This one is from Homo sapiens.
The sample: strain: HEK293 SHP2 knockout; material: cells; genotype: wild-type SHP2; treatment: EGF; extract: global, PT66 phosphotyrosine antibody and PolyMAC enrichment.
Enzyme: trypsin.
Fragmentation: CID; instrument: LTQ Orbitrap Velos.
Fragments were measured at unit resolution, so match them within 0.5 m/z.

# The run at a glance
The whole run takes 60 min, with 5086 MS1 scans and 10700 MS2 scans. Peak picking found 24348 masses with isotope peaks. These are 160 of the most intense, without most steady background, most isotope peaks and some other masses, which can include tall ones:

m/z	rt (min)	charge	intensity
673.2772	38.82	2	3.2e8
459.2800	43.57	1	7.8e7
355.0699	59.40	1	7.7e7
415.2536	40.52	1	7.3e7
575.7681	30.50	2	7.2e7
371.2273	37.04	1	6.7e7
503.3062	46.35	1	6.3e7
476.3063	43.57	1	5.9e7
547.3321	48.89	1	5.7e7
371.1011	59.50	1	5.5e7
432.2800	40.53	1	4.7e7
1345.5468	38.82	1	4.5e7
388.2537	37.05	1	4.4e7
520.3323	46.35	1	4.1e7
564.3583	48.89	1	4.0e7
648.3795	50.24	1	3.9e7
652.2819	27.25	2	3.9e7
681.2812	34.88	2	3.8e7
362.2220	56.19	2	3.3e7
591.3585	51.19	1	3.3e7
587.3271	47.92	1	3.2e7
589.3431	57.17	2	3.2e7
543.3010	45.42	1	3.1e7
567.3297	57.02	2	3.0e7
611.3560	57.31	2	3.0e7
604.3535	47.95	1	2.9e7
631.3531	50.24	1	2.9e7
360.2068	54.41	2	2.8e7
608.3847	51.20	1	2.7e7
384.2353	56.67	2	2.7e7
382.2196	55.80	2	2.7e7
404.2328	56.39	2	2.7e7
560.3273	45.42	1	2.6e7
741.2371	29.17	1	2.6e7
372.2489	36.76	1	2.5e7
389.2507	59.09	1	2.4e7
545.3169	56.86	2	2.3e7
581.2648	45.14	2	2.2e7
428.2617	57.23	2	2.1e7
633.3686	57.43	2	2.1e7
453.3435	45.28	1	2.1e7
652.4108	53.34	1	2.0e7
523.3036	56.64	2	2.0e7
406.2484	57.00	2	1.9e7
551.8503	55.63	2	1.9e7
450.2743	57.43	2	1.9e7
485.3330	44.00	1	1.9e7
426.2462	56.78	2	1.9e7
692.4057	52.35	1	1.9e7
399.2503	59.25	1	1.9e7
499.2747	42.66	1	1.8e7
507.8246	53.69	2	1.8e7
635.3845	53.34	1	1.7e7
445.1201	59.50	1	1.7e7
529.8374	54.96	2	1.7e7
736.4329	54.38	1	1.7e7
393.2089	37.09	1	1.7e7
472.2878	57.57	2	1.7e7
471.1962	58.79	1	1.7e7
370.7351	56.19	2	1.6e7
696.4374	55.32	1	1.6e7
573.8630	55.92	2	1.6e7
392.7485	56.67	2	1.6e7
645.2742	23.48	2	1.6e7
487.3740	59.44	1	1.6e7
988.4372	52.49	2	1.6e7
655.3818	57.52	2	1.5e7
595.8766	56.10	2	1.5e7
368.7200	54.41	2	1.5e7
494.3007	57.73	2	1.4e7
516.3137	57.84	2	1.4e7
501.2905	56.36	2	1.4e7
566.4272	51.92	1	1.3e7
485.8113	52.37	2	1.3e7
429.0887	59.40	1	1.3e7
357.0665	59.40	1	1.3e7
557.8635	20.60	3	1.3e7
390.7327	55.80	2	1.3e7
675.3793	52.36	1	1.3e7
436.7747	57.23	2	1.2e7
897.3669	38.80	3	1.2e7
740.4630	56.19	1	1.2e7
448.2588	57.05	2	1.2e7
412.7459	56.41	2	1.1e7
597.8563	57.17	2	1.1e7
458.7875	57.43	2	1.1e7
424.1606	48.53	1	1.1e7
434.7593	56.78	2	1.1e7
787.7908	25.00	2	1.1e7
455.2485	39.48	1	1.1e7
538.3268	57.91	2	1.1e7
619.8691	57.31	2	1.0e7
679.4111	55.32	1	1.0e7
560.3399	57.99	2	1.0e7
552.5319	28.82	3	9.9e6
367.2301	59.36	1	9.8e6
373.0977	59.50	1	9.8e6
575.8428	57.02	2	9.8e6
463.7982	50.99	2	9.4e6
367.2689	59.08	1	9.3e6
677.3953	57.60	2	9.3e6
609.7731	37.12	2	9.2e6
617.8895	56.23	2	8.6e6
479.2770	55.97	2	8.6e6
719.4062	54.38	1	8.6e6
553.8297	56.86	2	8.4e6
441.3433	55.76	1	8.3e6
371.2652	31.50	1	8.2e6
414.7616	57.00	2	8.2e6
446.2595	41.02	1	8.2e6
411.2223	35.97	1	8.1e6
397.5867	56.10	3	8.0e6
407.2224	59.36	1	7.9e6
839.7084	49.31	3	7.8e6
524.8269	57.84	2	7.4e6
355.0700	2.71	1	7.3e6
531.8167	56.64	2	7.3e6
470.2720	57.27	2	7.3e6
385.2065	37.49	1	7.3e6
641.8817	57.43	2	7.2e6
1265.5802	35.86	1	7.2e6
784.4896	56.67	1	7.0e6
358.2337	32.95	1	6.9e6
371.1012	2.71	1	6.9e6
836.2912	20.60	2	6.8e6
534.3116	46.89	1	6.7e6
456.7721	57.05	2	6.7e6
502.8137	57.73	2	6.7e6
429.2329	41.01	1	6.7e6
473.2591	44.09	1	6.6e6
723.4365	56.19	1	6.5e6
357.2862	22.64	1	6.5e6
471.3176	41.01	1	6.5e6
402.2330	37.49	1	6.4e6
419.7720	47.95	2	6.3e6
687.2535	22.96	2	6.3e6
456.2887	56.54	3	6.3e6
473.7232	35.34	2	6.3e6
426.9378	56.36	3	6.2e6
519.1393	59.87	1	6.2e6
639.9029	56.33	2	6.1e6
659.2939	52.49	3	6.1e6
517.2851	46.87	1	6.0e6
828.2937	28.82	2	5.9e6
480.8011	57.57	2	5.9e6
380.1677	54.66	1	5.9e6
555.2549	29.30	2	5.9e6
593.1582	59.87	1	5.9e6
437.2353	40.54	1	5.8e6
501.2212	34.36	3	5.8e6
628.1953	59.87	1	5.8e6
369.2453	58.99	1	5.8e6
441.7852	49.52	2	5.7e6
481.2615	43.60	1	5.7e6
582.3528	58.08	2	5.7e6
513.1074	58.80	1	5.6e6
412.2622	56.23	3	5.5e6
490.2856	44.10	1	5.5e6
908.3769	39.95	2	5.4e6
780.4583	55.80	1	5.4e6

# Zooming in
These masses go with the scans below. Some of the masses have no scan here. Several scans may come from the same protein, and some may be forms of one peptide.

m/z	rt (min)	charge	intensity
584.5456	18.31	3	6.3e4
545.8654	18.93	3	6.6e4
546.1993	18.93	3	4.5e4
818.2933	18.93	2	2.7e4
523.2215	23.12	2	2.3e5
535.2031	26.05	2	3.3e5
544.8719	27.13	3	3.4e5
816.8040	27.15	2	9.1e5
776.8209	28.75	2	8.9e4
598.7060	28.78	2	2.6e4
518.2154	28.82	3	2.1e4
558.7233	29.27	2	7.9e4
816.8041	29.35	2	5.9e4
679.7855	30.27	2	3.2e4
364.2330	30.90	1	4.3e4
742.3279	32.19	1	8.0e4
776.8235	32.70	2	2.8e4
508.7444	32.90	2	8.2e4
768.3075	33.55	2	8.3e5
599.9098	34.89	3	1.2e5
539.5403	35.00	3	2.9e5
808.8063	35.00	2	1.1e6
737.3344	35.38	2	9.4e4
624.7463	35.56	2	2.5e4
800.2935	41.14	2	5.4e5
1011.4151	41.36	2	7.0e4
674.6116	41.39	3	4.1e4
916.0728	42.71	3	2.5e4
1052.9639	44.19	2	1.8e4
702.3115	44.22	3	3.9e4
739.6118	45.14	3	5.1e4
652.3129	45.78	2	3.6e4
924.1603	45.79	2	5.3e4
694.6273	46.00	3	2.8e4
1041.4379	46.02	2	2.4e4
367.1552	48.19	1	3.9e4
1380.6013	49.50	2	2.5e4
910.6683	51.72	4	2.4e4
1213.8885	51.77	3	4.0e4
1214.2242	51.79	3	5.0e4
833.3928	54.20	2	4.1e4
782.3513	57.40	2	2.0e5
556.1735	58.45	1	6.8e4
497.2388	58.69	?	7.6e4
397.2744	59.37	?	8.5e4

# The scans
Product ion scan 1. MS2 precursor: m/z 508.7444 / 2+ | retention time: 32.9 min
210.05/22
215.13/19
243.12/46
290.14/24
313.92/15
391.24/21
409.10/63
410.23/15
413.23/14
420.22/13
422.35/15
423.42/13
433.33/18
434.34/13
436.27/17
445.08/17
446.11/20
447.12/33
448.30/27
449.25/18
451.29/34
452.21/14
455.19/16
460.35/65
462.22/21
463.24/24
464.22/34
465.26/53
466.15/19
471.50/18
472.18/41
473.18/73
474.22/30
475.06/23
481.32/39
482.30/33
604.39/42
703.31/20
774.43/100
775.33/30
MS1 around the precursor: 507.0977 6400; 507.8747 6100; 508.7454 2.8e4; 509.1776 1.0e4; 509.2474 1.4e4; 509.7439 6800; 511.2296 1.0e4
Fragment assignments: a2 (215.13) | b2 (243.12) | b4 (413.23) | y4 (604.39) | y5 (703.31) | y6 (774.43) | y6 iso1 (775.33)
Proposed peptide: IEAVY[+79.9663]VSR
Confidence: very likely, 90%
Other contenders: IEAVYVS[+79.9663]R (long shot, 10%)
Same sequence; the site is what is uncertain.

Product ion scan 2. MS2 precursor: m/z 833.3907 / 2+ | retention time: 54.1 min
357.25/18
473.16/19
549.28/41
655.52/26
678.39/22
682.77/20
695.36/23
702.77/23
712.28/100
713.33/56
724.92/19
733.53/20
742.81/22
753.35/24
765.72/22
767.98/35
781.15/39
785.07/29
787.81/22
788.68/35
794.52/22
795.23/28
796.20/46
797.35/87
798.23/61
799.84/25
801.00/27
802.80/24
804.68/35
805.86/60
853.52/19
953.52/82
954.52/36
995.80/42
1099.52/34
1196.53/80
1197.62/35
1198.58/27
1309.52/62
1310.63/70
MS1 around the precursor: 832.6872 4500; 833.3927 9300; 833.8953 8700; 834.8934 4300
Fragment assignments: b4 (357.25) | y5 (549.28) | y10++ (655.52) | b6-H2O or y6-NH3 (695.36) | y6 (712.28) | y12++ (733.53) | y8 (953.52) | b9-H2O (1099.52) | y9 (1196.53) | y9 iso1 (1197.62) | y10 (1309.52)
Proposed peptide: SLGVLY[+79.9663]LQYGDETK
Confidence: very likely, 90%

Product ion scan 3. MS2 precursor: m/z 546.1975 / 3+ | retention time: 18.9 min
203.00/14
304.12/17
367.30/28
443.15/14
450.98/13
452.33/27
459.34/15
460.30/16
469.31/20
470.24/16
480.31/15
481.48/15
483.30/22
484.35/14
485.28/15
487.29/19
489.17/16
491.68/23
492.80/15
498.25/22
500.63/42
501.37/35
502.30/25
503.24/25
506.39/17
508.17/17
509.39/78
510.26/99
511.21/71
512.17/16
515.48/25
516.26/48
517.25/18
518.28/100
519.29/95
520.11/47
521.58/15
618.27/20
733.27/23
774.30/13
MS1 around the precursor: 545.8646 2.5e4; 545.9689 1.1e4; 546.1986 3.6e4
Fragment assignments: y2 (304.12) | y5++ (367.30) | b7++ (452.33) | y4 or y9++ (618.27) | y5 (733.27) | b6 (774.30)
Proposed peptide: DREEDEEDAY[+79.9663]ER via the M+1 peak
Confidence: long shot, 25%
Other contenders: other (likely, 75%)

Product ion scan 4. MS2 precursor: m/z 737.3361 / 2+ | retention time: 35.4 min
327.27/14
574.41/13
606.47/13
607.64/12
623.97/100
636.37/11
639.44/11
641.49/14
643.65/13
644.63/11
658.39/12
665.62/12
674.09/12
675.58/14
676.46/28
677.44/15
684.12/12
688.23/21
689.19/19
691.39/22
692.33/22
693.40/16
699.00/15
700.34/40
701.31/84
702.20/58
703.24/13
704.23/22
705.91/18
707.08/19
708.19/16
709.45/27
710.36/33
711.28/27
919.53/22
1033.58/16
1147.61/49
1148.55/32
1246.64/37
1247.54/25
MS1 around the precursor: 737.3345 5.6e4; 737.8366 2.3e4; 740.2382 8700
Fragment assignments: b3 (327.27) | y9++ (574.41) | y10++ (623.97) | y6-H3PO4 (658.39) | b6-H2O (700.34) | y7 (919.53) | y8 (1033.58) | y9 (1147.61) | y9 iso1 (1148.55) | y10 (1246.64) | y10 iso1 (1247.54)
Proposed peptide: NIVNNYS[+79.9663]EAEIK
Confidence: toss-up, 45%
Other contenders: NIVNNY[+79.9663]SEAEIK (toss-up, 45%)
Same sequence; the site is what is uncertain.

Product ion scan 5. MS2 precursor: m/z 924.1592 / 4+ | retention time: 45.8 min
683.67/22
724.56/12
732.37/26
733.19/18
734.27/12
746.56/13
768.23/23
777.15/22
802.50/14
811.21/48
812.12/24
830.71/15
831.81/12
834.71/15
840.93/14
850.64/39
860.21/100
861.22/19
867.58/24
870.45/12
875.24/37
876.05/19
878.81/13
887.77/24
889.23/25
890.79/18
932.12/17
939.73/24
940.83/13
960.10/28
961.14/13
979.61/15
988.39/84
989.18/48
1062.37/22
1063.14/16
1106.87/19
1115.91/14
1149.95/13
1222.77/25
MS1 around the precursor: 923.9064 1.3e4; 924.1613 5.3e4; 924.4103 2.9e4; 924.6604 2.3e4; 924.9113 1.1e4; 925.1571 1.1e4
Fragment assignments: y19++ (860.21) | y9 (875.24) | y9 iso1 (876.05) | b20++ (988.39) | y23++ (1062.37)
Proposed peptide: [+42.0106]-AEPSAATQSHSISSSSFGAEPSAPGGGGS[+79.9663]PGAC[+58.0055]PALGTK
Confidence: likely, 75%
Other contenders: [+42.0106]-AEPSAATQSHSISSSSFGAEPSAPGGGGSPGAC[+58.0055]PALGT[+79.9663]K (long shot, 10%); other (long shot, 15%)
Same sequence; the site is what is uncertain.

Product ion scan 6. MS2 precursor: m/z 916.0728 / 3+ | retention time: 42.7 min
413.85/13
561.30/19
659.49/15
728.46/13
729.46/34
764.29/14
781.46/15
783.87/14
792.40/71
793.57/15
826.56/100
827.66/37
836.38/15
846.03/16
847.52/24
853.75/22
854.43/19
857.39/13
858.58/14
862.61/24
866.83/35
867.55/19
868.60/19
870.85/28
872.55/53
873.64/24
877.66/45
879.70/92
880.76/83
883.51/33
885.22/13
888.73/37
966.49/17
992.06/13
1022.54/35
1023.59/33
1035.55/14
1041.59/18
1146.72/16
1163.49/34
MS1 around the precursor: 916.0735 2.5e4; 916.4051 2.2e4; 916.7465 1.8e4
Fragment assignments: y8++ (413.85) | y5 (561.30) | y7 (729.46) | y15++ (792.40) | y8 (826.56) | y8 iso1 (827.66) | b9-H3PO4 (836.38) | y16-H2O++ (847.52) | b17-H3PO4++ (862.61) | parent-H3PO4+++ (883.51) | y10 (1022.54) | b10 (1035.55) | y20++ (1041.59) | b11 (1163.49)
Proposed peptide: TPTPST[+79.9663]PGDTQPN[+0.9840]T[+79.9663]PAPVPPAEDGIK
Confidence: toss-up, 40%
Other contenders: T[+79.9663]PTPSTPGDTQPNT[+79.9663]PAPVPPAEDGIK via the M+1 peak (long shot, 15%); TPTPST[+79.9663]PGDTQPNT[+79.9663]PAPVPPAEDGIK via the M+1 peak (long shot, 10%); TPT[+79.9663]PSTPGDTQPNT[+79.9663]PAPVPPAEDGIK via the M+1 peak (long shot, 10%); other (long shot, 25%)

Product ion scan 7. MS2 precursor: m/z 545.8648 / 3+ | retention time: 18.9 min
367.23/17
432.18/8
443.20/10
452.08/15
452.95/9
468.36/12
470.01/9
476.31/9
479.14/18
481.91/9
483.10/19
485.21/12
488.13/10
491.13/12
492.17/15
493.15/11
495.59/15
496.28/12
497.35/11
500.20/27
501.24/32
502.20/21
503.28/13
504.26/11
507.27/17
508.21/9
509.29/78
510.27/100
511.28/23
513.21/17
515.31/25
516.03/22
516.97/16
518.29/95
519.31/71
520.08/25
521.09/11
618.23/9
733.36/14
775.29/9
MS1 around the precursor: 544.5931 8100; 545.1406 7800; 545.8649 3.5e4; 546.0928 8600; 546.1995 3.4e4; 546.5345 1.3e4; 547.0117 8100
Fragment assignments: b7++ (452.08) | y7++ (496.28) | b4-NH3 (513.21) | y4 or y9++ (618.23) | y5 (733.36)
Proposed peptide: DREEDEEDAY[+79.9663]ER
Confidence: very likely, 90%

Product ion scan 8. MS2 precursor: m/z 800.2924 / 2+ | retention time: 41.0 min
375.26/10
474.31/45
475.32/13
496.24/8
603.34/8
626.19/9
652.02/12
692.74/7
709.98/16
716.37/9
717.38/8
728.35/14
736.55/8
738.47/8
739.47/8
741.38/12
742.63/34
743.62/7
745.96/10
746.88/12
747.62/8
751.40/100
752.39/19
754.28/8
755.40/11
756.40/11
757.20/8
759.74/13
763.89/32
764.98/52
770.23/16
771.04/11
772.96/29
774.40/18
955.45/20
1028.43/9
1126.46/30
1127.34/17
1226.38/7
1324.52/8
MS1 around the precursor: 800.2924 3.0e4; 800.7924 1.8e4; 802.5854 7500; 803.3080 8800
Fragment assignments: y3 (375.26) | y4 (474.31) | y4 iso1 (475.32) | b5-H2O (496.24) | y10++ (652.02) | y5 (717.38) | b7-H3PO4 (728.35) | parent-H3PO4++ (751.40) | y6 (774.40) | y7 (955.45) | b9-H3PO4 (1028.43) | b9 (1126.46) | b11-H3PO4 (1226.38) | b11 (1324.52)
Proposed peptide: [-17.0265]-QADSEMT[+79.9663]GY[+79.9663]VVTR
Confidence: likely, 70%
Other contenders: [-17.0265]-QADS[+79.9663]EMTGY[+79.9663]VVTR (long shot, 25%)
Same sequence; the site is what is uncertain.

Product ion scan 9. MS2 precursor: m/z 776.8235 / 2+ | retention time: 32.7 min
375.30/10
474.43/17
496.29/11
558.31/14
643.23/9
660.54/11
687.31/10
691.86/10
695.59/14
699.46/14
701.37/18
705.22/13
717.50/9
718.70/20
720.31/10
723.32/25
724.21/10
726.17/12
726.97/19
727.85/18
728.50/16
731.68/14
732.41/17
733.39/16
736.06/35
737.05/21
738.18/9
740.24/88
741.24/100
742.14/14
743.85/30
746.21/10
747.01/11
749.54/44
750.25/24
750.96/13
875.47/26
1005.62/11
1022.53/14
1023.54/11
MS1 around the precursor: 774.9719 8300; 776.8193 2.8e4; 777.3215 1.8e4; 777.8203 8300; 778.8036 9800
Fragment assignments: y3 (375.30) | y4 (474.43) | y5-H2O (699.46) | y5 (717.50) | y7 (875.47) | y8 (1022.53) | y8 iso1 (1023.54)
Proposed peptide: QADSEM[+15.9949]TGY[+79.9663]VVTR
Confidence: very likely, 85%
Other contenders: other (long shot, 15%)

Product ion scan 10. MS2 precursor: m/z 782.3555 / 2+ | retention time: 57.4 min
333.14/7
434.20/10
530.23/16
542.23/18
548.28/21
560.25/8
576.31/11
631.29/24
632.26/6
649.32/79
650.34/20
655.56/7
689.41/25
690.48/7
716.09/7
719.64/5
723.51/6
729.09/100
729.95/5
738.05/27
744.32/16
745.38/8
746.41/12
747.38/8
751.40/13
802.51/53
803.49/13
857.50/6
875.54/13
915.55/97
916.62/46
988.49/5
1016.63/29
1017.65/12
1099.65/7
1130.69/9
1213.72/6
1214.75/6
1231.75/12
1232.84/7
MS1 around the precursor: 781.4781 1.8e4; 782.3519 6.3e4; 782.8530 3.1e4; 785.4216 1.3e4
Fragment assignments: y2 (333.14) | y3 (434.20) | y5-H2O (530.23) | y5 (548.28) | b5 (576.31) | y6-H2O (631.29) | y6 (649.32) | y6 iso1 (650.34) | b6 (689.41) | b6 iso1 (690.48) | y7-H2O (744.32) | y7-H2O iso1 (745.38) | b7 (802.51) | b7 iso1 (803.49) | y8-H2O (857.50) | y8 (875.54) | b8 (915.55) | b8 iso1 (916.62) | y9 (988.49) | b9 (1016.63) | b9 iso1 (1017.65) | y10-H2O (1099.65) | b11 (1130.69) | b12-H2O (1213.72) | b12 (1231.75) | b12 iso1 (1232.84)
Proposed peptide: DPAYELLITGGTY[+79.9663]A
Confidence: near certain, 99%

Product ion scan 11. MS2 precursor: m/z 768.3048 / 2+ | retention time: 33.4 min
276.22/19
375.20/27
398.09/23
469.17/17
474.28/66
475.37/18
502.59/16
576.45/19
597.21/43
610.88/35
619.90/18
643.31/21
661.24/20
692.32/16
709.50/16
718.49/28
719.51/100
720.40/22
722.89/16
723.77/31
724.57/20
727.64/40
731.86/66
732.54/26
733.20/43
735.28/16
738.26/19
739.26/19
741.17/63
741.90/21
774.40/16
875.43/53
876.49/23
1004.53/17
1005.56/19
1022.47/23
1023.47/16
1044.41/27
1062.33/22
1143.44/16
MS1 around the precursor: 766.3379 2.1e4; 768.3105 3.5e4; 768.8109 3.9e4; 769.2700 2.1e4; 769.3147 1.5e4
Relative to scan 9, the neutral mass is about 17.04 Da lighter. Shared peaks include scan 9's y3, y4, y7 and y8.
Fragment assignments: y2 (276.22) | y3 (375.20) | y4 (474.28) | y4 iso1 (475.37) | y9++ (576.45) | y10-H2O++ (610.88) | y10++ (619.90) | b6-H2O (643.31) | b6 (661.24) | y6 (774.40) | y7 (875.43) | y7 iso1 (876.49) | y8-H2O (1004.53) | y8 (1022.47) | y8 iso1 (1023.47) | b9-H2O (1044.41) | b9 (1062.33) | b10-H2O (1143.44)
Proposed peptide: [-17.0265]-QADSEM[+15.9949]TGY[+79.9663]VVTR
Confidence: very likely, 95%

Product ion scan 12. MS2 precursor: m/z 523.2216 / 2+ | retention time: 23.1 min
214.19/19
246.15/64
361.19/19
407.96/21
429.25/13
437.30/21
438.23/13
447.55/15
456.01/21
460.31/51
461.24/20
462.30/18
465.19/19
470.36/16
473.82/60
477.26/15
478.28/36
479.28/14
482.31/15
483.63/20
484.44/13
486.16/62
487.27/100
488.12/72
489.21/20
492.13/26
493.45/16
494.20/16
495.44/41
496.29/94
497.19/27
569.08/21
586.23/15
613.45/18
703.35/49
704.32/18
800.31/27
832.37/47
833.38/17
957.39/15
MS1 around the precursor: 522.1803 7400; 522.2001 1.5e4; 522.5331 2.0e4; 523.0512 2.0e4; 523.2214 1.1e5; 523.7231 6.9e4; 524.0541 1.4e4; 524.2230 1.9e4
Fragment assignments: b2 (214.19) | y2 (246.15) | y3 (361.19) | y4 (460.31) | y4 iso1 (461.24) | y7++ (473.82) | b4 (586.23) | y5 (703.35) | y5 iso1 (704.32) | b6 (800.31) | y6 (832.37) | y6 iso1 (833.38)
Proposed peptide: VNEY[+79.9663]VDAR
Confidence: near certain, 99%

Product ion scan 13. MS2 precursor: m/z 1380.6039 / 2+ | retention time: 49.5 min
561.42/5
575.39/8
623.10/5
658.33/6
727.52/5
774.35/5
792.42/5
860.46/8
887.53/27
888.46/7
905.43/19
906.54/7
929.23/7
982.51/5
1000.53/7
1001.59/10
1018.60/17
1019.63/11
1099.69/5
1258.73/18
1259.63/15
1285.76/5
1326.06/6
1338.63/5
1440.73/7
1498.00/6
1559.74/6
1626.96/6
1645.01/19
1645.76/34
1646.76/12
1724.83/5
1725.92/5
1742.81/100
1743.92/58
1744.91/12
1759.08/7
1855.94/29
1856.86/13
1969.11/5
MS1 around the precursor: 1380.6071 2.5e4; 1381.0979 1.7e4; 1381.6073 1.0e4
Fragment assignments: y5 (561.42) | y6-H2O (658.33) | b9 (792.42) | y8-H3PO4 (860.46) | b10-H2O (887.53) | b10 (905.43) | b10 iso1 (906.54) | b11-H2O (1000.53) | b11-NH3 (1001.59) | b11 (1018.60) | b11 iso1 (1019.63) | y21++ (1099.69) | y12-H3PO4 (1258.73) | y11 (1259.63) | b14-H2O (1285.76) | y12-H2O (1338.63) | y13-NH3 (1440.73) | y16-H3PO4 (1645.01) | y15 (1645.76) | y15 iso1 (1646.76) | y16-H2O (1724.83) | y16-H2O iso1 (1725.92) | y16 (1742.81) | y16 iso1 (1743.92) | y17 (1855.94) | y17 iso1 (1856.86) | y18 (1969.11)
Proposed peptide: DSGSDTASAIIPSTTPSVDS[+79.9663]DDESVVK
Confidence: long shot, 30%
Other contenders: DSGSDTASAIIPSTTPSVDSDDES[+79.9663]VVK (long shot, 25%); DSGSDTASAIIPSTTPS[+79.9663]VDSDDESVVK (long shot, 20%); DSGSDTASAIIPSTT[+79.9663]PSVDSDDESVVK (long shot, 10%); other (long shot, 15%)
Same sequence; the site is what is uncertain.

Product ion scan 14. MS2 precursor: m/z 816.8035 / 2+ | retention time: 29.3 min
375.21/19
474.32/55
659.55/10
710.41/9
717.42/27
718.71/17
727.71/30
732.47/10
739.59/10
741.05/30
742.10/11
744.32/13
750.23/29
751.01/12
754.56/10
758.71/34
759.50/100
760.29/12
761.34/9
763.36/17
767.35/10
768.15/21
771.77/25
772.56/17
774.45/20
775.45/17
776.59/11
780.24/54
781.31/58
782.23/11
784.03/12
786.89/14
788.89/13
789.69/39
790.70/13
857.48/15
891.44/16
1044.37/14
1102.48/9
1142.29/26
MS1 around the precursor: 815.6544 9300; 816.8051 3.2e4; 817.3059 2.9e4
Compared with scan 9, the neutral mass is about 79.96 Da heavier. The peaks in common include that scan's y3, y4 and y5. Moved by the same mass: scan 9's y8 to 1102.48.
Fragment assignments: y3 (375.21) | y4 (474.32) | y5 (717.42) | parent-H3PO4++ (768.15) | y6 (774.45) | y7-H3PO4 (857.48) | y8 (1102.48) | b9-NH3 (1142.29)
Proposed peptide: QADSEM[+15.9949]T[+79.9663]GY[+79.9663]VVTR
Confidence: likely, 80%
Other contenders: QADS[+79.9663]EM[+15.9949]TGY[+79.9663]VVTR (long shot, 20%)
Same sequence; the site is what is uncertain.

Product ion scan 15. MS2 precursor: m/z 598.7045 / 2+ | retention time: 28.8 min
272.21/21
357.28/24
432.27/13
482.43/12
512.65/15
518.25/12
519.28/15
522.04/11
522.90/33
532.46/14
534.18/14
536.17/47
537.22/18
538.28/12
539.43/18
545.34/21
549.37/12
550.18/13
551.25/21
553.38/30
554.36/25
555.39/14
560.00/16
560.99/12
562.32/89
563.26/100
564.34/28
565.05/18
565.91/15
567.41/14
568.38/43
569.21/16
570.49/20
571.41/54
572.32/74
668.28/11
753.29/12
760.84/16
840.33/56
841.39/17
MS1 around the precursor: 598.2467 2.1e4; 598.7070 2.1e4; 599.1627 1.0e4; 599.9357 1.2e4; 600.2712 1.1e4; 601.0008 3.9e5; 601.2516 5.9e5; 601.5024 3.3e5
Fragment assignments: b2 (357.28) | y3-H2O (563.26) | y3-H2O iso1 (564.34) | y5 (753.29) | y6 (840.33) | y6 iso1 (841.39)
Proposed peptide: IY[+79.9663]SGDY[+79.9663]YR
Confidence: long shot, 35%
Other contenders: LY[+79.9663]SGDY[+79.9663]YR (long shot, 35%); IY[+79.9663]SGDYY[+79.9663]R (long shot, 15%)

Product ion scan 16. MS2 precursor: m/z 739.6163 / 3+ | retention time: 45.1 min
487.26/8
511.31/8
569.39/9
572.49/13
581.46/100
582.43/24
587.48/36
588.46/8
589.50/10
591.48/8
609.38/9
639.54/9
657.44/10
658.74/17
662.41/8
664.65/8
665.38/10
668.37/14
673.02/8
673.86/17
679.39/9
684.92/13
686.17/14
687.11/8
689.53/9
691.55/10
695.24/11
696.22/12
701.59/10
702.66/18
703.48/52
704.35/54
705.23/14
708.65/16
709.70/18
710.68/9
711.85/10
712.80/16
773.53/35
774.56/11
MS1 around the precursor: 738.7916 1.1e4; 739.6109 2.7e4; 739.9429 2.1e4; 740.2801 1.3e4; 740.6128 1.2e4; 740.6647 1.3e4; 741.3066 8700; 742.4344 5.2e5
Fragment assignments: y5 (587.48) | y5 iso1 (588.46) | y6 (773.53) | y6 iso1 (774.56)
Proposed peptide: M[+15.9949]PQDGS[+79.9663]DDEDEEWPTLEK
Confidence: toss-up, 60%
Other contenders: other (toss-up, 40%)

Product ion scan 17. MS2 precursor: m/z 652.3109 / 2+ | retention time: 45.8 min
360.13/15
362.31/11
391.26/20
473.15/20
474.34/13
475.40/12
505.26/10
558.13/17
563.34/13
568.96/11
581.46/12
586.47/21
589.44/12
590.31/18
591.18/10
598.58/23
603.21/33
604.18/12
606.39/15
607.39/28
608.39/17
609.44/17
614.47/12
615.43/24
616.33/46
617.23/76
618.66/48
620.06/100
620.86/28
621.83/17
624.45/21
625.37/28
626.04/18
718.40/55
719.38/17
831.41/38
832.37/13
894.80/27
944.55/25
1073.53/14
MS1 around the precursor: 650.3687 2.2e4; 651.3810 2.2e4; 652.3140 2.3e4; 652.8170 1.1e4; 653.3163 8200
Fragment assignments: b3 (360.13) | y3 (362.31) | b4 or y7++ (473.15) | b5 (586.47) | y5 (718.40) | y5 iso1 (719.38) | y6 (831.41) | y6 iso1 (832.37) | y7 (944.55) | y8 (1073.53)
Proposed peptide: TEELIY[+79.9663]LSQK
Confidence: near certain, 99%

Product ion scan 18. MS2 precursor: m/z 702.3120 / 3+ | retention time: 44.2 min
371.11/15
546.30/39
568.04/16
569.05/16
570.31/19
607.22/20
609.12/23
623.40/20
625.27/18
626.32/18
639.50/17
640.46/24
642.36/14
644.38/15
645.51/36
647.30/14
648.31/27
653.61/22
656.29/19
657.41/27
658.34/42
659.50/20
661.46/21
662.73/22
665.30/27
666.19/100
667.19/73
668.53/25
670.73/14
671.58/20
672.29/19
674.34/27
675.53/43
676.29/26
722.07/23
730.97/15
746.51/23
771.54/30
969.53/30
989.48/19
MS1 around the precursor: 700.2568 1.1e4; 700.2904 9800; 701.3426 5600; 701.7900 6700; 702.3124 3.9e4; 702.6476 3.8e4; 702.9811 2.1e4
Fragment assignments: y4 (546.30) | y9++ (626.32) | y5 (645.51) | b11-H2O++ (671.58) | b12-H2O++ (722.07) | b12++ (730.97) | y6 (746.51) | b13-H2O++ (771.54) | b9 (969.53) | y7 (989.48)
Proposed peptide: APQATQEQDFY[+79.9663]TVELER
Confidence: very likely, 90%

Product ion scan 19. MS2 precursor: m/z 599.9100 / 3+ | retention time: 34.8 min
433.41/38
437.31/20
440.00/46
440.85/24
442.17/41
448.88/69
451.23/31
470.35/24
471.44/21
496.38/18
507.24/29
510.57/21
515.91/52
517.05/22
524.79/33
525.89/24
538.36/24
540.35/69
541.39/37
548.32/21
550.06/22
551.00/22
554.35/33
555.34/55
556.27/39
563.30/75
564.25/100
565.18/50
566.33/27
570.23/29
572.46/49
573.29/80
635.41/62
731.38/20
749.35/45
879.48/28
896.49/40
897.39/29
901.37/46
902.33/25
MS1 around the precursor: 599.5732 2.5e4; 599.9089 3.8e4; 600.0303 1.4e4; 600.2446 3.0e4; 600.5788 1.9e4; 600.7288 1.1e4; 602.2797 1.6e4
Fragment assignments: y3 (433.41) | y7++ (448.88) | b8++ (451.23) | b9++ (524.79) | y4 (548.32) | y5 (635.41) | y6-H2O (731.38) | y6 (749.35) | y7-NH3 (879.48) | y7 (896.49) | y7 iso1 (897.39) | b8 (901.37) | b8 iso1 (902.33)
Proposed peptide: DHS[+79.9663]PTPSVFNSDEER via the M+1 peak
Confidence: toss-up, 50%
Other contenders: DHSPT[+79.9663]PSVFNSDEER via the M+1 peak (long shot, 30%); DHSPTPS[+79.9663]VFNSDEER via the M+1 peak (long shot, 10%)
Same sequence; the site is what is uncertain.

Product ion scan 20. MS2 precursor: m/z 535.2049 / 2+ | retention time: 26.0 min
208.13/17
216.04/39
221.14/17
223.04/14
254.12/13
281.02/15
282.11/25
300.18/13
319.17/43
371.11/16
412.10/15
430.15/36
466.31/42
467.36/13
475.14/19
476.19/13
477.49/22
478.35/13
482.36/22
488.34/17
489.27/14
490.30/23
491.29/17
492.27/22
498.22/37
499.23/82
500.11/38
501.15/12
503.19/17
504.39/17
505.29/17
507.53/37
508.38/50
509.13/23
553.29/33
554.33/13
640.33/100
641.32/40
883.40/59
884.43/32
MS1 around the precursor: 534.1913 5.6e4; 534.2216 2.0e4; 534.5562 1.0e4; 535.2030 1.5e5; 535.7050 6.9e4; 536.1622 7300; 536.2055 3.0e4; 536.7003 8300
Fragment assignments: y3 (319.17) | b3-H2O (412.10) | b3 (430.15) | y4 (466.31) | y4 iso1 (467.36) | y5 (553.29) | y5 iso1 (554.33) | y6 (640.33) | y6 iso1 (641.32) | y7 (883.40) | y7 iso1 (884.43)
Proposed peptide: DAY[+79.9663]SSFGSR
Confidence: near certain, 99%

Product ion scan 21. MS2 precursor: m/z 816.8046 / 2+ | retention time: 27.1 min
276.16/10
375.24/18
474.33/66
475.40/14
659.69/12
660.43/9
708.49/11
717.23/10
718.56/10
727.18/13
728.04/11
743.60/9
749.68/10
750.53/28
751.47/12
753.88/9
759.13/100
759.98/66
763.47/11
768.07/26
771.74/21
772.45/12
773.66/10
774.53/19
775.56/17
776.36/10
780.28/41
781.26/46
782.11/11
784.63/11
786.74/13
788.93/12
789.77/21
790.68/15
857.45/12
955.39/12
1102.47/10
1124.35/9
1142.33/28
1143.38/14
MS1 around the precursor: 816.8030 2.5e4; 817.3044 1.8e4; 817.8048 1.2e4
Relative to scan 9, the neutral mass is about 79.96 Da heavier. Recurring here: scan 9's y3 and y4. Moved by the same mass: scan 9's y7 to 955.39, y8 to 1102.47.
Fragment assignments: y2 (276.16) | y3 (375.24) | y4 (474.33) | y4 iso1 (475.40) | y10++ (659.69) | y5 or y11++ (717.23) | parent-H3PO4++ (768.07) | y6 (774.53) | y7-H3PO4 (857.45) | y7 (955.39) | y8 (1102.47) | b9-NH3 (1142.33) | b9-NH3 iso1 (1143.38)
Proposed peptide: QADSEM[+15.9949]T[+79.9663]GY[+79.9663]VVTR
Confidence: near certain, 98%

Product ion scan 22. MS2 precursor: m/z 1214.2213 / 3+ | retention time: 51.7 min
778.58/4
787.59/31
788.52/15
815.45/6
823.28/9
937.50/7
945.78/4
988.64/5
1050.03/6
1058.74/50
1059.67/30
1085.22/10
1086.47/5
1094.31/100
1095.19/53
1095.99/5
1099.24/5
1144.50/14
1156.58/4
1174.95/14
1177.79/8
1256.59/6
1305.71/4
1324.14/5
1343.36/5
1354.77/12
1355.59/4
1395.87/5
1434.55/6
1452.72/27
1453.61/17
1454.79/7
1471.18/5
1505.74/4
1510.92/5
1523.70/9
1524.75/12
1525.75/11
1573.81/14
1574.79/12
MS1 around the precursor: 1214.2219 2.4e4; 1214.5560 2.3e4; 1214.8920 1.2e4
Fragment assignments: y7 (823.28) | y22-H2O++ (1050.03) | y22++ (1058.74) | y23++ (1094.31) | y24++ (1144.50) | b13-H3PO4 (1156.58) | y27-H2O++ (1305.71) | b15-H3PO4 (1354.77) | b15-H3PO4 iso1 (1355.59) | b15 (1452.72) | b15 iso1 (1453.61) | b16-H2O (1505.74) | b16 (1523.70)
Proposed peptide: LAS[+79.9663]PSGSTSSGLEVVAPEGTSAPGGGPGTLDDSATIC[+58.0055]R via the M+1 peak
Confidence: long shot, 25%
Other contenders: LASPSGSTSS[+79.9663]GLEVVAPEGTSAPGGGPGTLDDSATIC[+58.0055]R via the M+1 peak (long shot, 10%); LASPSGS[+79.9663]TSSGLEVVAPEGTSAPGGGPGTLDDSATIC[+58.0055]R via the M+1 peak (long shot, 5%); LASPS[+79.9663]GSTSSGLEVVAPEGTSAPGGGPGTLDDSATIC[+58.0055]R via the M+1 peak (long shot, 5%); other (toss-up, 55%)
Same sequence; the site is what is uncertain.

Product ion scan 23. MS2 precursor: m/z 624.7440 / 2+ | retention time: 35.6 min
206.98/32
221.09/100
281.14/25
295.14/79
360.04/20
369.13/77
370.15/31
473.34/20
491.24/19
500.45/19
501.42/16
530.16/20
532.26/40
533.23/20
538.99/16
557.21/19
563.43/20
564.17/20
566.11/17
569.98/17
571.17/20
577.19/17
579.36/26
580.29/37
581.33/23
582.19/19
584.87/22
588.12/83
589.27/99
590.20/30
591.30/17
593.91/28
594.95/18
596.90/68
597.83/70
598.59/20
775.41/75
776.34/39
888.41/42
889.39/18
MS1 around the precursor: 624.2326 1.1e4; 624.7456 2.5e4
Fragment assignments: b3 (360.04) | b4 (473.34) | y4 (532.26) | y5 (775.41) | y5 iso1 (776.34) | y6 (888.41) | y6 iso1 (889.39)
Proposed peptide: DDELY[+79.9663]EEVR via the M+1 peak
Confidence: toss-up, 50%
Other contenders: other (toss-up, 50%)

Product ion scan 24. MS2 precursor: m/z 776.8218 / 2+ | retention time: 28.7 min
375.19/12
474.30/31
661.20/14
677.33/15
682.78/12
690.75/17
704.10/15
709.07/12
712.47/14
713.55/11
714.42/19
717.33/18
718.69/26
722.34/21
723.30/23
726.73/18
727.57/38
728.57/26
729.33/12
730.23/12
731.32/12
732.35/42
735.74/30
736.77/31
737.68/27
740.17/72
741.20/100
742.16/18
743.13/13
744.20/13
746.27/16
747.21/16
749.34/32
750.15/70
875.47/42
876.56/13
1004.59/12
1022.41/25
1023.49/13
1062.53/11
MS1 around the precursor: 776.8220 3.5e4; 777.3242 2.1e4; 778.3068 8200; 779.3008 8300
Same precursor as scan 9, but 4 min earlier. The peaks in common include that scan's y3, y4, y5, y7 and y8.
Fragment assignments: y3 (375.19) | y4 (474.30) | b6-NH3 (661.20) | y11++ (677.33) | y5 (717.33) | y7 (875.47) | y7 iso1 (876.56) | y8 (1022.41) | y8 iso1 (1023.49)
Proposed peptide: QADSEM[+15.9949]TGY[+79.9663]VVTR
Confidence: very likely, 95%

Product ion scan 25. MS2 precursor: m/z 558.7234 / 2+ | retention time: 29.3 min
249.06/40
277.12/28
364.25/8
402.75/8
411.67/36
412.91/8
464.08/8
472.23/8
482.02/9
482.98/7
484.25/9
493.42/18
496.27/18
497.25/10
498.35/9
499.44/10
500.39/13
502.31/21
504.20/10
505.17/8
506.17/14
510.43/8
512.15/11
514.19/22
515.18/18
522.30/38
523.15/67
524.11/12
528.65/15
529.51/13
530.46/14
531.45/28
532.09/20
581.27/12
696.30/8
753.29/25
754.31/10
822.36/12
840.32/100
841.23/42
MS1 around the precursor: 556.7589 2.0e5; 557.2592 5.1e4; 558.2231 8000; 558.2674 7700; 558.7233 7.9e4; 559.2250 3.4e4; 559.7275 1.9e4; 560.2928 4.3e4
Fragment assignments: a2 (249.06) | b2 (277.12) | b3 (364.25) | y7++ (502.31) | y3 (581.27) | y4 (696.30) | y5 (753.29) | y5 iso1 (754.31) | y6-H2O (822.36) | y6 (840.32) | y6 iso1 (841.23)
Proposed peptide: IYSGDY[+79.9663]YR
Confidence: toss-up, 40%
Other contenders: LYSGDY[+79.9663]YR (toss-up, 40%); IYSGDYY[+79.9663]R (long shot, 20%)

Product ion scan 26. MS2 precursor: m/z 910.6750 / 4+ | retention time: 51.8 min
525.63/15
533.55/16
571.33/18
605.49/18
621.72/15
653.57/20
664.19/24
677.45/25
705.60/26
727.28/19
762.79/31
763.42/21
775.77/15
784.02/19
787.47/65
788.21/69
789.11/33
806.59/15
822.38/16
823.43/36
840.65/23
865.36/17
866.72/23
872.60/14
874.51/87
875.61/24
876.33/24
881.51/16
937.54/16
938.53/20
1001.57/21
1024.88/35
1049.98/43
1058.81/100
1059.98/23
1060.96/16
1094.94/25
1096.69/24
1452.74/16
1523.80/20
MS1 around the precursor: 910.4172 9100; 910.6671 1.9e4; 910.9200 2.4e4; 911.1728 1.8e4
Fragment assignments: y11++ (605.49) | b8-H2O (763.42) | y16++ (788.21) | y7 (823.43) | y8 (938.53) | y21-H2O++ (1001.57) | b22-H2O++ (1024.88) | y22++ (1058.81) | y23++ (1094.94) | b15 (1452.74) | b16 (1523.80)
Proposed peptide: LAS[+79.9663]PSGSTSSGLEVVAPEGTSAPGGGPGTLDDSATIC[+58.0055]R
Confidence: long shot, 30%
Other contenders: LASPS[+79.9663]GSTSSGLEVVAPEGTSAPGGGPGTLDDSATIC[+58.0055]R (long shot, 10%); LASPSGS[+79.9663]TSSGLEVVAPEGTSAPGGGPGTLDDSATIC[+58.0055]R (long shot, 5%); LASPSGSTS[+79.9663]SGLEVVAPEGTSAPGGGPGTLDDSATIC[+58.0055]R (long shot, 5%); other (toss-up, 50%)
Same sequence; the site is what is uncertain.

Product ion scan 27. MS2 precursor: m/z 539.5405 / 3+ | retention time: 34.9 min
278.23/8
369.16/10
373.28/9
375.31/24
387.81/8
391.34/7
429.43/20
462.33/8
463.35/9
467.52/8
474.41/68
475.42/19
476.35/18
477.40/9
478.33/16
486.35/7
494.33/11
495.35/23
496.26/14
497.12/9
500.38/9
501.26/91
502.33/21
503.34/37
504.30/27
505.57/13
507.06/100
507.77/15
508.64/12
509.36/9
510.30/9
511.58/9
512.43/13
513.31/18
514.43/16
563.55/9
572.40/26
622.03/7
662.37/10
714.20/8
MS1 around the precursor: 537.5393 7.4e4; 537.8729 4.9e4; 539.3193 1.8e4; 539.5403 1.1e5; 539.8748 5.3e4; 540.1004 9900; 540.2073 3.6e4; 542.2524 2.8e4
Fragment assignments: b7-H3PO4++ (373.28) | y3 (375.31) | y6++ (387.81) | y4 (474.41) | y4 iso1 (475.42) | y7++ (478.33) | parent-H3PO4+++ (507.06) | b5-H2O (513.31) | b9++ (572.40) | b10++ (622.03) | b6 (662.37)
Proposed peptide: QADSEMT[+79.9663]GY[+79.9663]VVTR
Confidence: very likely, 85%
Other contenders: QADS[+79.9663]EMTGY[+79.9663]VVTR (long shot, 5%)
Same sequence; the site is what is uncertain.

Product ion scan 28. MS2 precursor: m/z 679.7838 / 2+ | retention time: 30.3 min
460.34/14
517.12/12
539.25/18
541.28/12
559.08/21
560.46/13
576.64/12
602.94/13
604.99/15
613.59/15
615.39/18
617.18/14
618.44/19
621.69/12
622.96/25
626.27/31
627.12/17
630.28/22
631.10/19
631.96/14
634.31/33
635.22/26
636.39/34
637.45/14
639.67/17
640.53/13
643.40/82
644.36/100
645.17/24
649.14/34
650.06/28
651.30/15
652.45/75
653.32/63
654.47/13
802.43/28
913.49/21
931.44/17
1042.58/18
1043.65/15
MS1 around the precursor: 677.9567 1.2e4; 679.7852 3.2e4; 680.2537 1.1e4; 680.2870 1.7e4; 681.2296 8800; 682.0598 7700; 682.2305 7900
Fragment assignments: y4 (460.34) | b5-H2O (539.25) | y10++ (636.39) | y6 (802.43) | y7 (931.44)
Proposed peptide: SPNEEY[+79.9663]VEVGR
Confidence: very likely, 95%

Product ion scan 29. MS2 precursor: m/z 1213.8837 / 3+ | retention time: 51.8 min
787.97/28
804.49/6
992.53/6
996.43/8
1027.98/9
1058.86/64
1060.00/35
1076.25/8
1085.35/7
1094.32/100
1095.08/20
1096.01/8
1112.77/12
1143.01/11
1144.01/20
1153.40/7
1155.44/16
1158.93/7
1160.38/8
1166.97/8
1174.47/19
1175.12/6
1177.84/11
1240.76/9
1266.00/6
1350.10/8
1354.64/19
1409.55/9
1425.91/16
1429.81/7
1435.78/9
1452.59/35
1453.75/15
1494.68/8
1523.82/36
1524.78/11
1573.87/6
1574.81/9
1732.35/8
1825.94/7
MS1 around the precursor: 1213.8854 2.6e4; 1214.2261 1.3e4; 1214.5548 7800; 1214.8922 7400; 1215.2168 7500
Fragment assignments: y16++ (787.97) | y22++ (1058.86) | y23++ (1094.32) | y24++ (1144.01) | b15-H3PO4 (1354.64) | b31++ (1409.55) | b16-H3PO4 (1425.91) | b15 (1452.59) | b15 iso1 (1453.75) | b16 (1523.82) | b16 iso1 (1524.78) | y16 (1574.81)
Proposed peptide: LAS[+79.9663]PSGSTSSGLEVVAPEGTSAPGGGPGTLDDSATIC[+58.0055]R
Confidence: long shot, 30%
Other contenders: LASPS[+79.9663]GSTSSGLEVVAPEGTSAPGGGPGTLDDSATIC[+58.0055]R (long shot, 10%); LASPSGS[+79.9663]TSSGLEVVAPEGTSAPGGGPGTLDDSATIC[+58.0055]R (long shot, 5%); LASPSGSTS[+79.9663]SGLEVVAPEGTSAPGGGPGTLDDSATIC[+58.0055]R (long shot, 5%); other (toss-up, 50%)
Same sequence; the site is what is uncertain.

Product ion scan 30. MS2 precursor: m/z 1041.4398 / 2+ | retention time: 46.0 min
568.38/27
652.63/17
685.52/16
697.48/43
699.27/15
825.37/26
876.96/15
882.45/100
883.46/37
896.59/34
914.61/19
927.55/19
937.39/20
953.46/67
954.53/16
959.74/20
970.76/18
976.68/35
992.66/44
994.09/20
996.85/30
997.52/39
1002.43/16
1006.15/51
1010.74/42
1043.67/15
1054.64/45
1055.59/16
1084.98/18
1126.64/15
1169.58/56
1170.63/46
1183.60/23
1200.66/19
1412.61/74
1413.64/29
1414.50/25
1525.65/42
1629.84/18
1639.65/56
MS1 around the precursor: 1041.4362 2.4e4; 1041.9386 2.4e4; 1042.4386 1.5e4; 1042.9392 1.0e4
Fragment assignments: y4 (568.38) | y5 (697.48) | y6 (825.37) | y14++ (876.96) | y7 (882.45) | y7 iso1 (883.46) | y15++ (927.55) | y8 (953.46) | y8 iso1 (954.53) | y9 (1054.64) | y9 iso1 (1055.59) | y10 (1169.58) | y10 iso1 (1170.63) | b10-NH3 (1183.60) | b10 (1200.66) | y11 (1412.61) | y11 iso1 (1413.64) | y12 (1525.65) | b14 (1629.84) | y13 (1639.65)
Proposed peptide: EVTLNLY[+79.9663]DTAGQEDYDR
Confidence: near certain, 99%

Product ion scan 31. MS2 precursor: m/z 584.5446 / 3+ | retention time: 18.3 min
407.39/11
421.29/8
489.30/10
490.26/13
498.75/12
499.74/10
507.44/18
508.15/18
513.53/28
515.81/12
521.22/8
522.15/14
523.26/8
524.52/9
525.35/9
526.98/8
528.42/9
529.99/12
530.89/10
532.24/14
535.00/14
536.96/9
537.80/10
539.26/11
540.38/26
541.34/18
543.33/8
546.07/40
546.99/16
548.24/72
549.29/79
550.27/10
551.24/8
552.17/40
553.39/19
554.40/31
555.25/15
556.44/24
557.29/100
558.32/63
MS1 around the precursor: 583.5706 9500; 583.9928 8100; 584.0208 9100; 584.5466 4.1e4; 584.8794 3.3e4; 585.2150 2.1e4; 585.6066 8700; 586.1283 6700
Fragment assignments: y7++ (421.29) | y9++ (548.24) | parent-H3PO4+++ (552.17)
Proposed peptide: KFDHESS[+79.9663]PGT[+79.9663]DEDK
Confidence: toss-up, 45%
Other contenders: KFDHES[+79.9663]S[+79.9663]PGTDEDK (long shot, 10%); KFDHES[+79.9663]SPGT[+79.9663]DEDK (long shot, 5%); other (toss-up, 40%)
Same sequence; the site is what is uncertain.

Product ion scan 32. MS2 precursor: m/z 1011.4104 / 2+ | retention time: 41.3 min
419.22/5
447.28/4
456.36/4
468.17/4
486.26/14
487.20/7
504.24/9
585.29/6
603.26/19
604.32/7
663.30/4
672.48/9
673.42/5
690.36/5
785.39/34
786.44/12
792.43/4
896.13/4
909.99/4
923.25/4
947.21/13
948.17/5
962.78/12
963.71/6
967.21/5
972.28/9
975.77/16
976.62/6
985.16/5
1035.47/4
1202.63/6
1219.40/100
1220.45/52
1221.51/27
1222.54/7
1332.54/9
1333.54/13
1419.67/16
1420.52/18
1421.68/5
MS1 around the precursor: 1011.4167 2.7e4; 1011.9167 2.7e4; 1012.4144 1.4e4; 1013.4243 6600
Fragment assignments: b4 (447.28) | b5-H2O (486.26) | b5 (504.24) | b6-H2O (585.29) | b6 (603.26) | b6 iso1 (604.32) | y6 (663.30) | b7 (690.36) | b8-H2O (785.39) | b8-H2O iso1 (786.44) | y7 (792.43) | y17++ (947.21) | y8 (1035.47) | y10 (1219.40) | y10 iso1 (1220.45) | y11 (1332.54) | y12 (1419.67)
Proposed peptide: [+42.0106]-STDTGVSLPSY[+79.9663]EEDQGSK
Confidence: near certain, 98%

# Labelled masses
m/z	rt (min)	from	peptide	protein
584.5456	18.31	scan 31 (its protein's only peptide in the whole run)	KFDHESS[+79.9663]PGT[+79.9663]DEDK (only a guess)	PPIG, if the peptide is right (rests on one peptide)
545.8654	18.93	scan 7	DREEDEEDAY[+79.9663]ER	RBM25
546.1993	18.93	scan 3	DREEDEEDAY[+79.9663]ER via the M+1 peak (only a guess)	RBM25, if the peptide is right
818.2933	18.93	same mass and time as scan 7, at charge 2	DREEDEEDAY[+79.9663]ER	RBM25
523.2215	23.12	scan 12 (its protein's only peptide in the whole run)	VNEY[+79.9663]VDAR	UHRF1 (rests on one peptide)
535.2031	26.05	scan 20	DAY[+79.9663]SSFGSR	DDX3X (or a close relative)
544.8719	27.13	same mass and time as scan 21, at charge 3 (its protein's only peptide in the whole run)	QADSEM[+15.9949]T[+79.9663]GY[+79.9663]VVTR	MAPK12 (rests on one peptide)
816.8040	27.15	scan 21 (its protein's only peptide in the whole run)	QADSEM[+15.9949]T[+79.9663]GY[+79.9663]VVTR	MAPK12 (rests on one peptide)
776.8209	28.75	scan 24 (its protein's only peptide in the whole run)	QADSEM[+15.9949]TGY[+79.9663]VVTR	MAPK12 (rests on one peptide)
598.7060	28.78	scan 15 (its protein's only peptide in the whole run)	IY[+79.9663]SGDY[+79.9663]YR (site uncertain)	DDR2 (or a close relative) (rests on one peptide)
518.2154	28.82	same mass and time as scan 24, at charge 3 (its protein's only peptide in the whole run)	QADSEM[+15.9949]TGY[+79.9663]VVTR	MAPK12 (rests on one peptide)
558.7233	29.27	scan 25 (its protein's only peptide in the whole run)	IYSGDY[+79.9663]YR (site uncertain)	DDR2 (or a close relative) (rests on one peptide)
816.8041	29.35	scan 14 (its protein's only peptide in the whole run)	QADSEM[+15.9949]T[+79.9663]GY[+79.9663]VVTR (site uncertain)	MAPK12 (rests on one peptide)
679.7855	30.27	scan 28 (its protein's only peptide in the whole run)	SPNEEY[+79.9663]VEVGR	PRKAR1B (rests on one peptide)
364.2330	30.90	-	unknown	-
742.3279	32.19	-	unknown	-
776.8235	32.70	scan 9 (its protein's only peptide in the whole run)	QADSEM[+15.9949]TGY[+79.9663]VVTR	MAPK12 (rests on one peptide)
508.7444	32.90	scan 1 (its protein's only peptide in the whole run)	IEAVY[+79.9663]VSR (site uncertain)	RBM15 (rests on one peptide)
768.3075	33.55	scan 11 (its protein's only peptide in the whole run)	[-17.0265]-QADSEM[+15.9949]TGY[+79.9663]VVTR	MAPK12 (rests on one peptide)
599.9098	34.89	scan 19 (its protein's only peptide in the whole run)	DHS[+79.9663]PTPSVFNSDEER via the M+1 peak (site uncertain)	FIP1L1 (rests on one peptide)
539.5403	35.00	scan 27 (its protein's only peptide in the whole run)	QADSEMT[+79.9663]GY[+79.9663]VVTR (site uncertain)	MAPK12 (rests on one peptide)
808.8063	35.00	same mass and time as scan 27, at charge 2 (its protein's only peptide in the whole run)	QADSEMT[+79.9663]GY[+79.9663]VVTR (site uncertain)	MAPK12 (rests on one peptide)
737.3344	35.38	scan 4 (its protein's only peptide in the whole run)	NIVNNYS[+79.9663]EAEIK (site uncertain)	EPN2 (rests on one peptide)
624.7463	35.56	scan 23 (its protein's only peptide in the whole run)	DDELY[+79.9663]EEVR via the M+1 peak (uncertain)	PSTPIP1, if the peptide is right (rests on one peptide)
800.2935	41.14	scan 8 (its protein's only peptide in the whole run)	[-17.0265]-QADSEMT[+79.9663]GY[+79.9663]VVTR (site uncertain)	MAPK12 (rests on one peptide)
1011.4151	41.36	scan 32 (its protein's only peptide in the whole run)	[+42.0106]-STDTGVSLPSY[+79.9663]EEDQGSK	HIGD1A (rests on one peptide)
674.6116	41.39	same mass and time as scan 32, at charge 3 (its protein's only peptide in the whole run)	[+42.0106]-STDTGVSLPSY[+79.9663]EEDQGSK	HIGD1A (rests on one peptide)
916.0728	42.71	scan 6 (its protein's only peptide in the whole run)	TPTPST[+79.9663]PGDTQPN[+0.9840]T[+79.9663]PAPVPPAEDGIK (only a guess)	CHD4, if the peptide is right (rests on one peptide)
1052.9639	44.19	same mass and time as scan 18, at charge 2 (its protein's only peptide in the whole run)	APQATQEQDFY[+79.9663]TVELER	MAGI1 (rests on one peptide)
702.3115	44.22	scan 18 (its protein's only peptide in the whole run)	APQATQEQDFY[+79.9663]TVELER	MAGI1 (rests on one peptide)
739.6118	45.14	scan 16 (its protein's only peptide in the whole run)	M[+15.9949]PQDGS[+79.9663]DDEDEEWPTLEK (uncertain)	BYSL, if the peptide is right (rests on one peptide)
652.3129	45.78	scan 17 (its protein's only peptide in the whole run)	TEELIY[+79.9663]LSQK	ARHGEF5 (rests on one peptide)
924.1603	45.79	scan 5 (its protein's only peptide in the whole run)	[+42.0106]-AEPSAATQSHSISSSSFGAEPSAPGGGGS[+79.9663]PGAC[+58.0055]PALGTK (site uncertain)	RTN3 (rests on one peptide)
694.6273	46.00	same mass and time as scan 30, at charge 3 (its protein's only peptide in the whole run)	EVTLNLY[+79.9663]DTAGQEDYDR	RHOF (rests on one peptide)
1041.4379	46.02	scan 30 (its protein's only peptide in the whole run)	EVTLNLY[+79.9663]DTAGQEDYDR	RHOF (rests on one peptide)
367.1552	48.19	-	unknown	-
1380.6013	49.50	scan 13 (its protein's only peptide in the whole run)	DSGSDTASAIIPSTTPSVDS[+79.9663]DDESVVK (site uncertain)	RAB11FIP1 (rests on one peptide)
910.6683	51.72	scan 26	LAS[+79.9663]PSGSTSSGLEVVAPEGTSAPGGGPGTLDDSATIC[+58.0055]R (only a guess)	TRIM28, if the peptide is right
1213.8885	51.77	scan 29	LAS[+79.9663]PSGSTSSGLEVVAPEGTSAPGGGPGTLDDSATIC[+58.0055]R (only a guess)	TRIM28, if the peptide is right
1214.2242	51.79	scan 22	LAS[+79.9663]PSGSTSSGLEVVAPEGTSAPGGGPGTLDDSATIC[+58.0055]R via the M+1 peak (only a guess)	TRIM28, if the peptide is right
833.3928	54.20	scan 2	SLGVLY[+79.9663]LQYGDETK	KIAA1217
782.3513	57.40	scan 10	DPAYELLITGGTY[+79.9663]A	TSPAN3
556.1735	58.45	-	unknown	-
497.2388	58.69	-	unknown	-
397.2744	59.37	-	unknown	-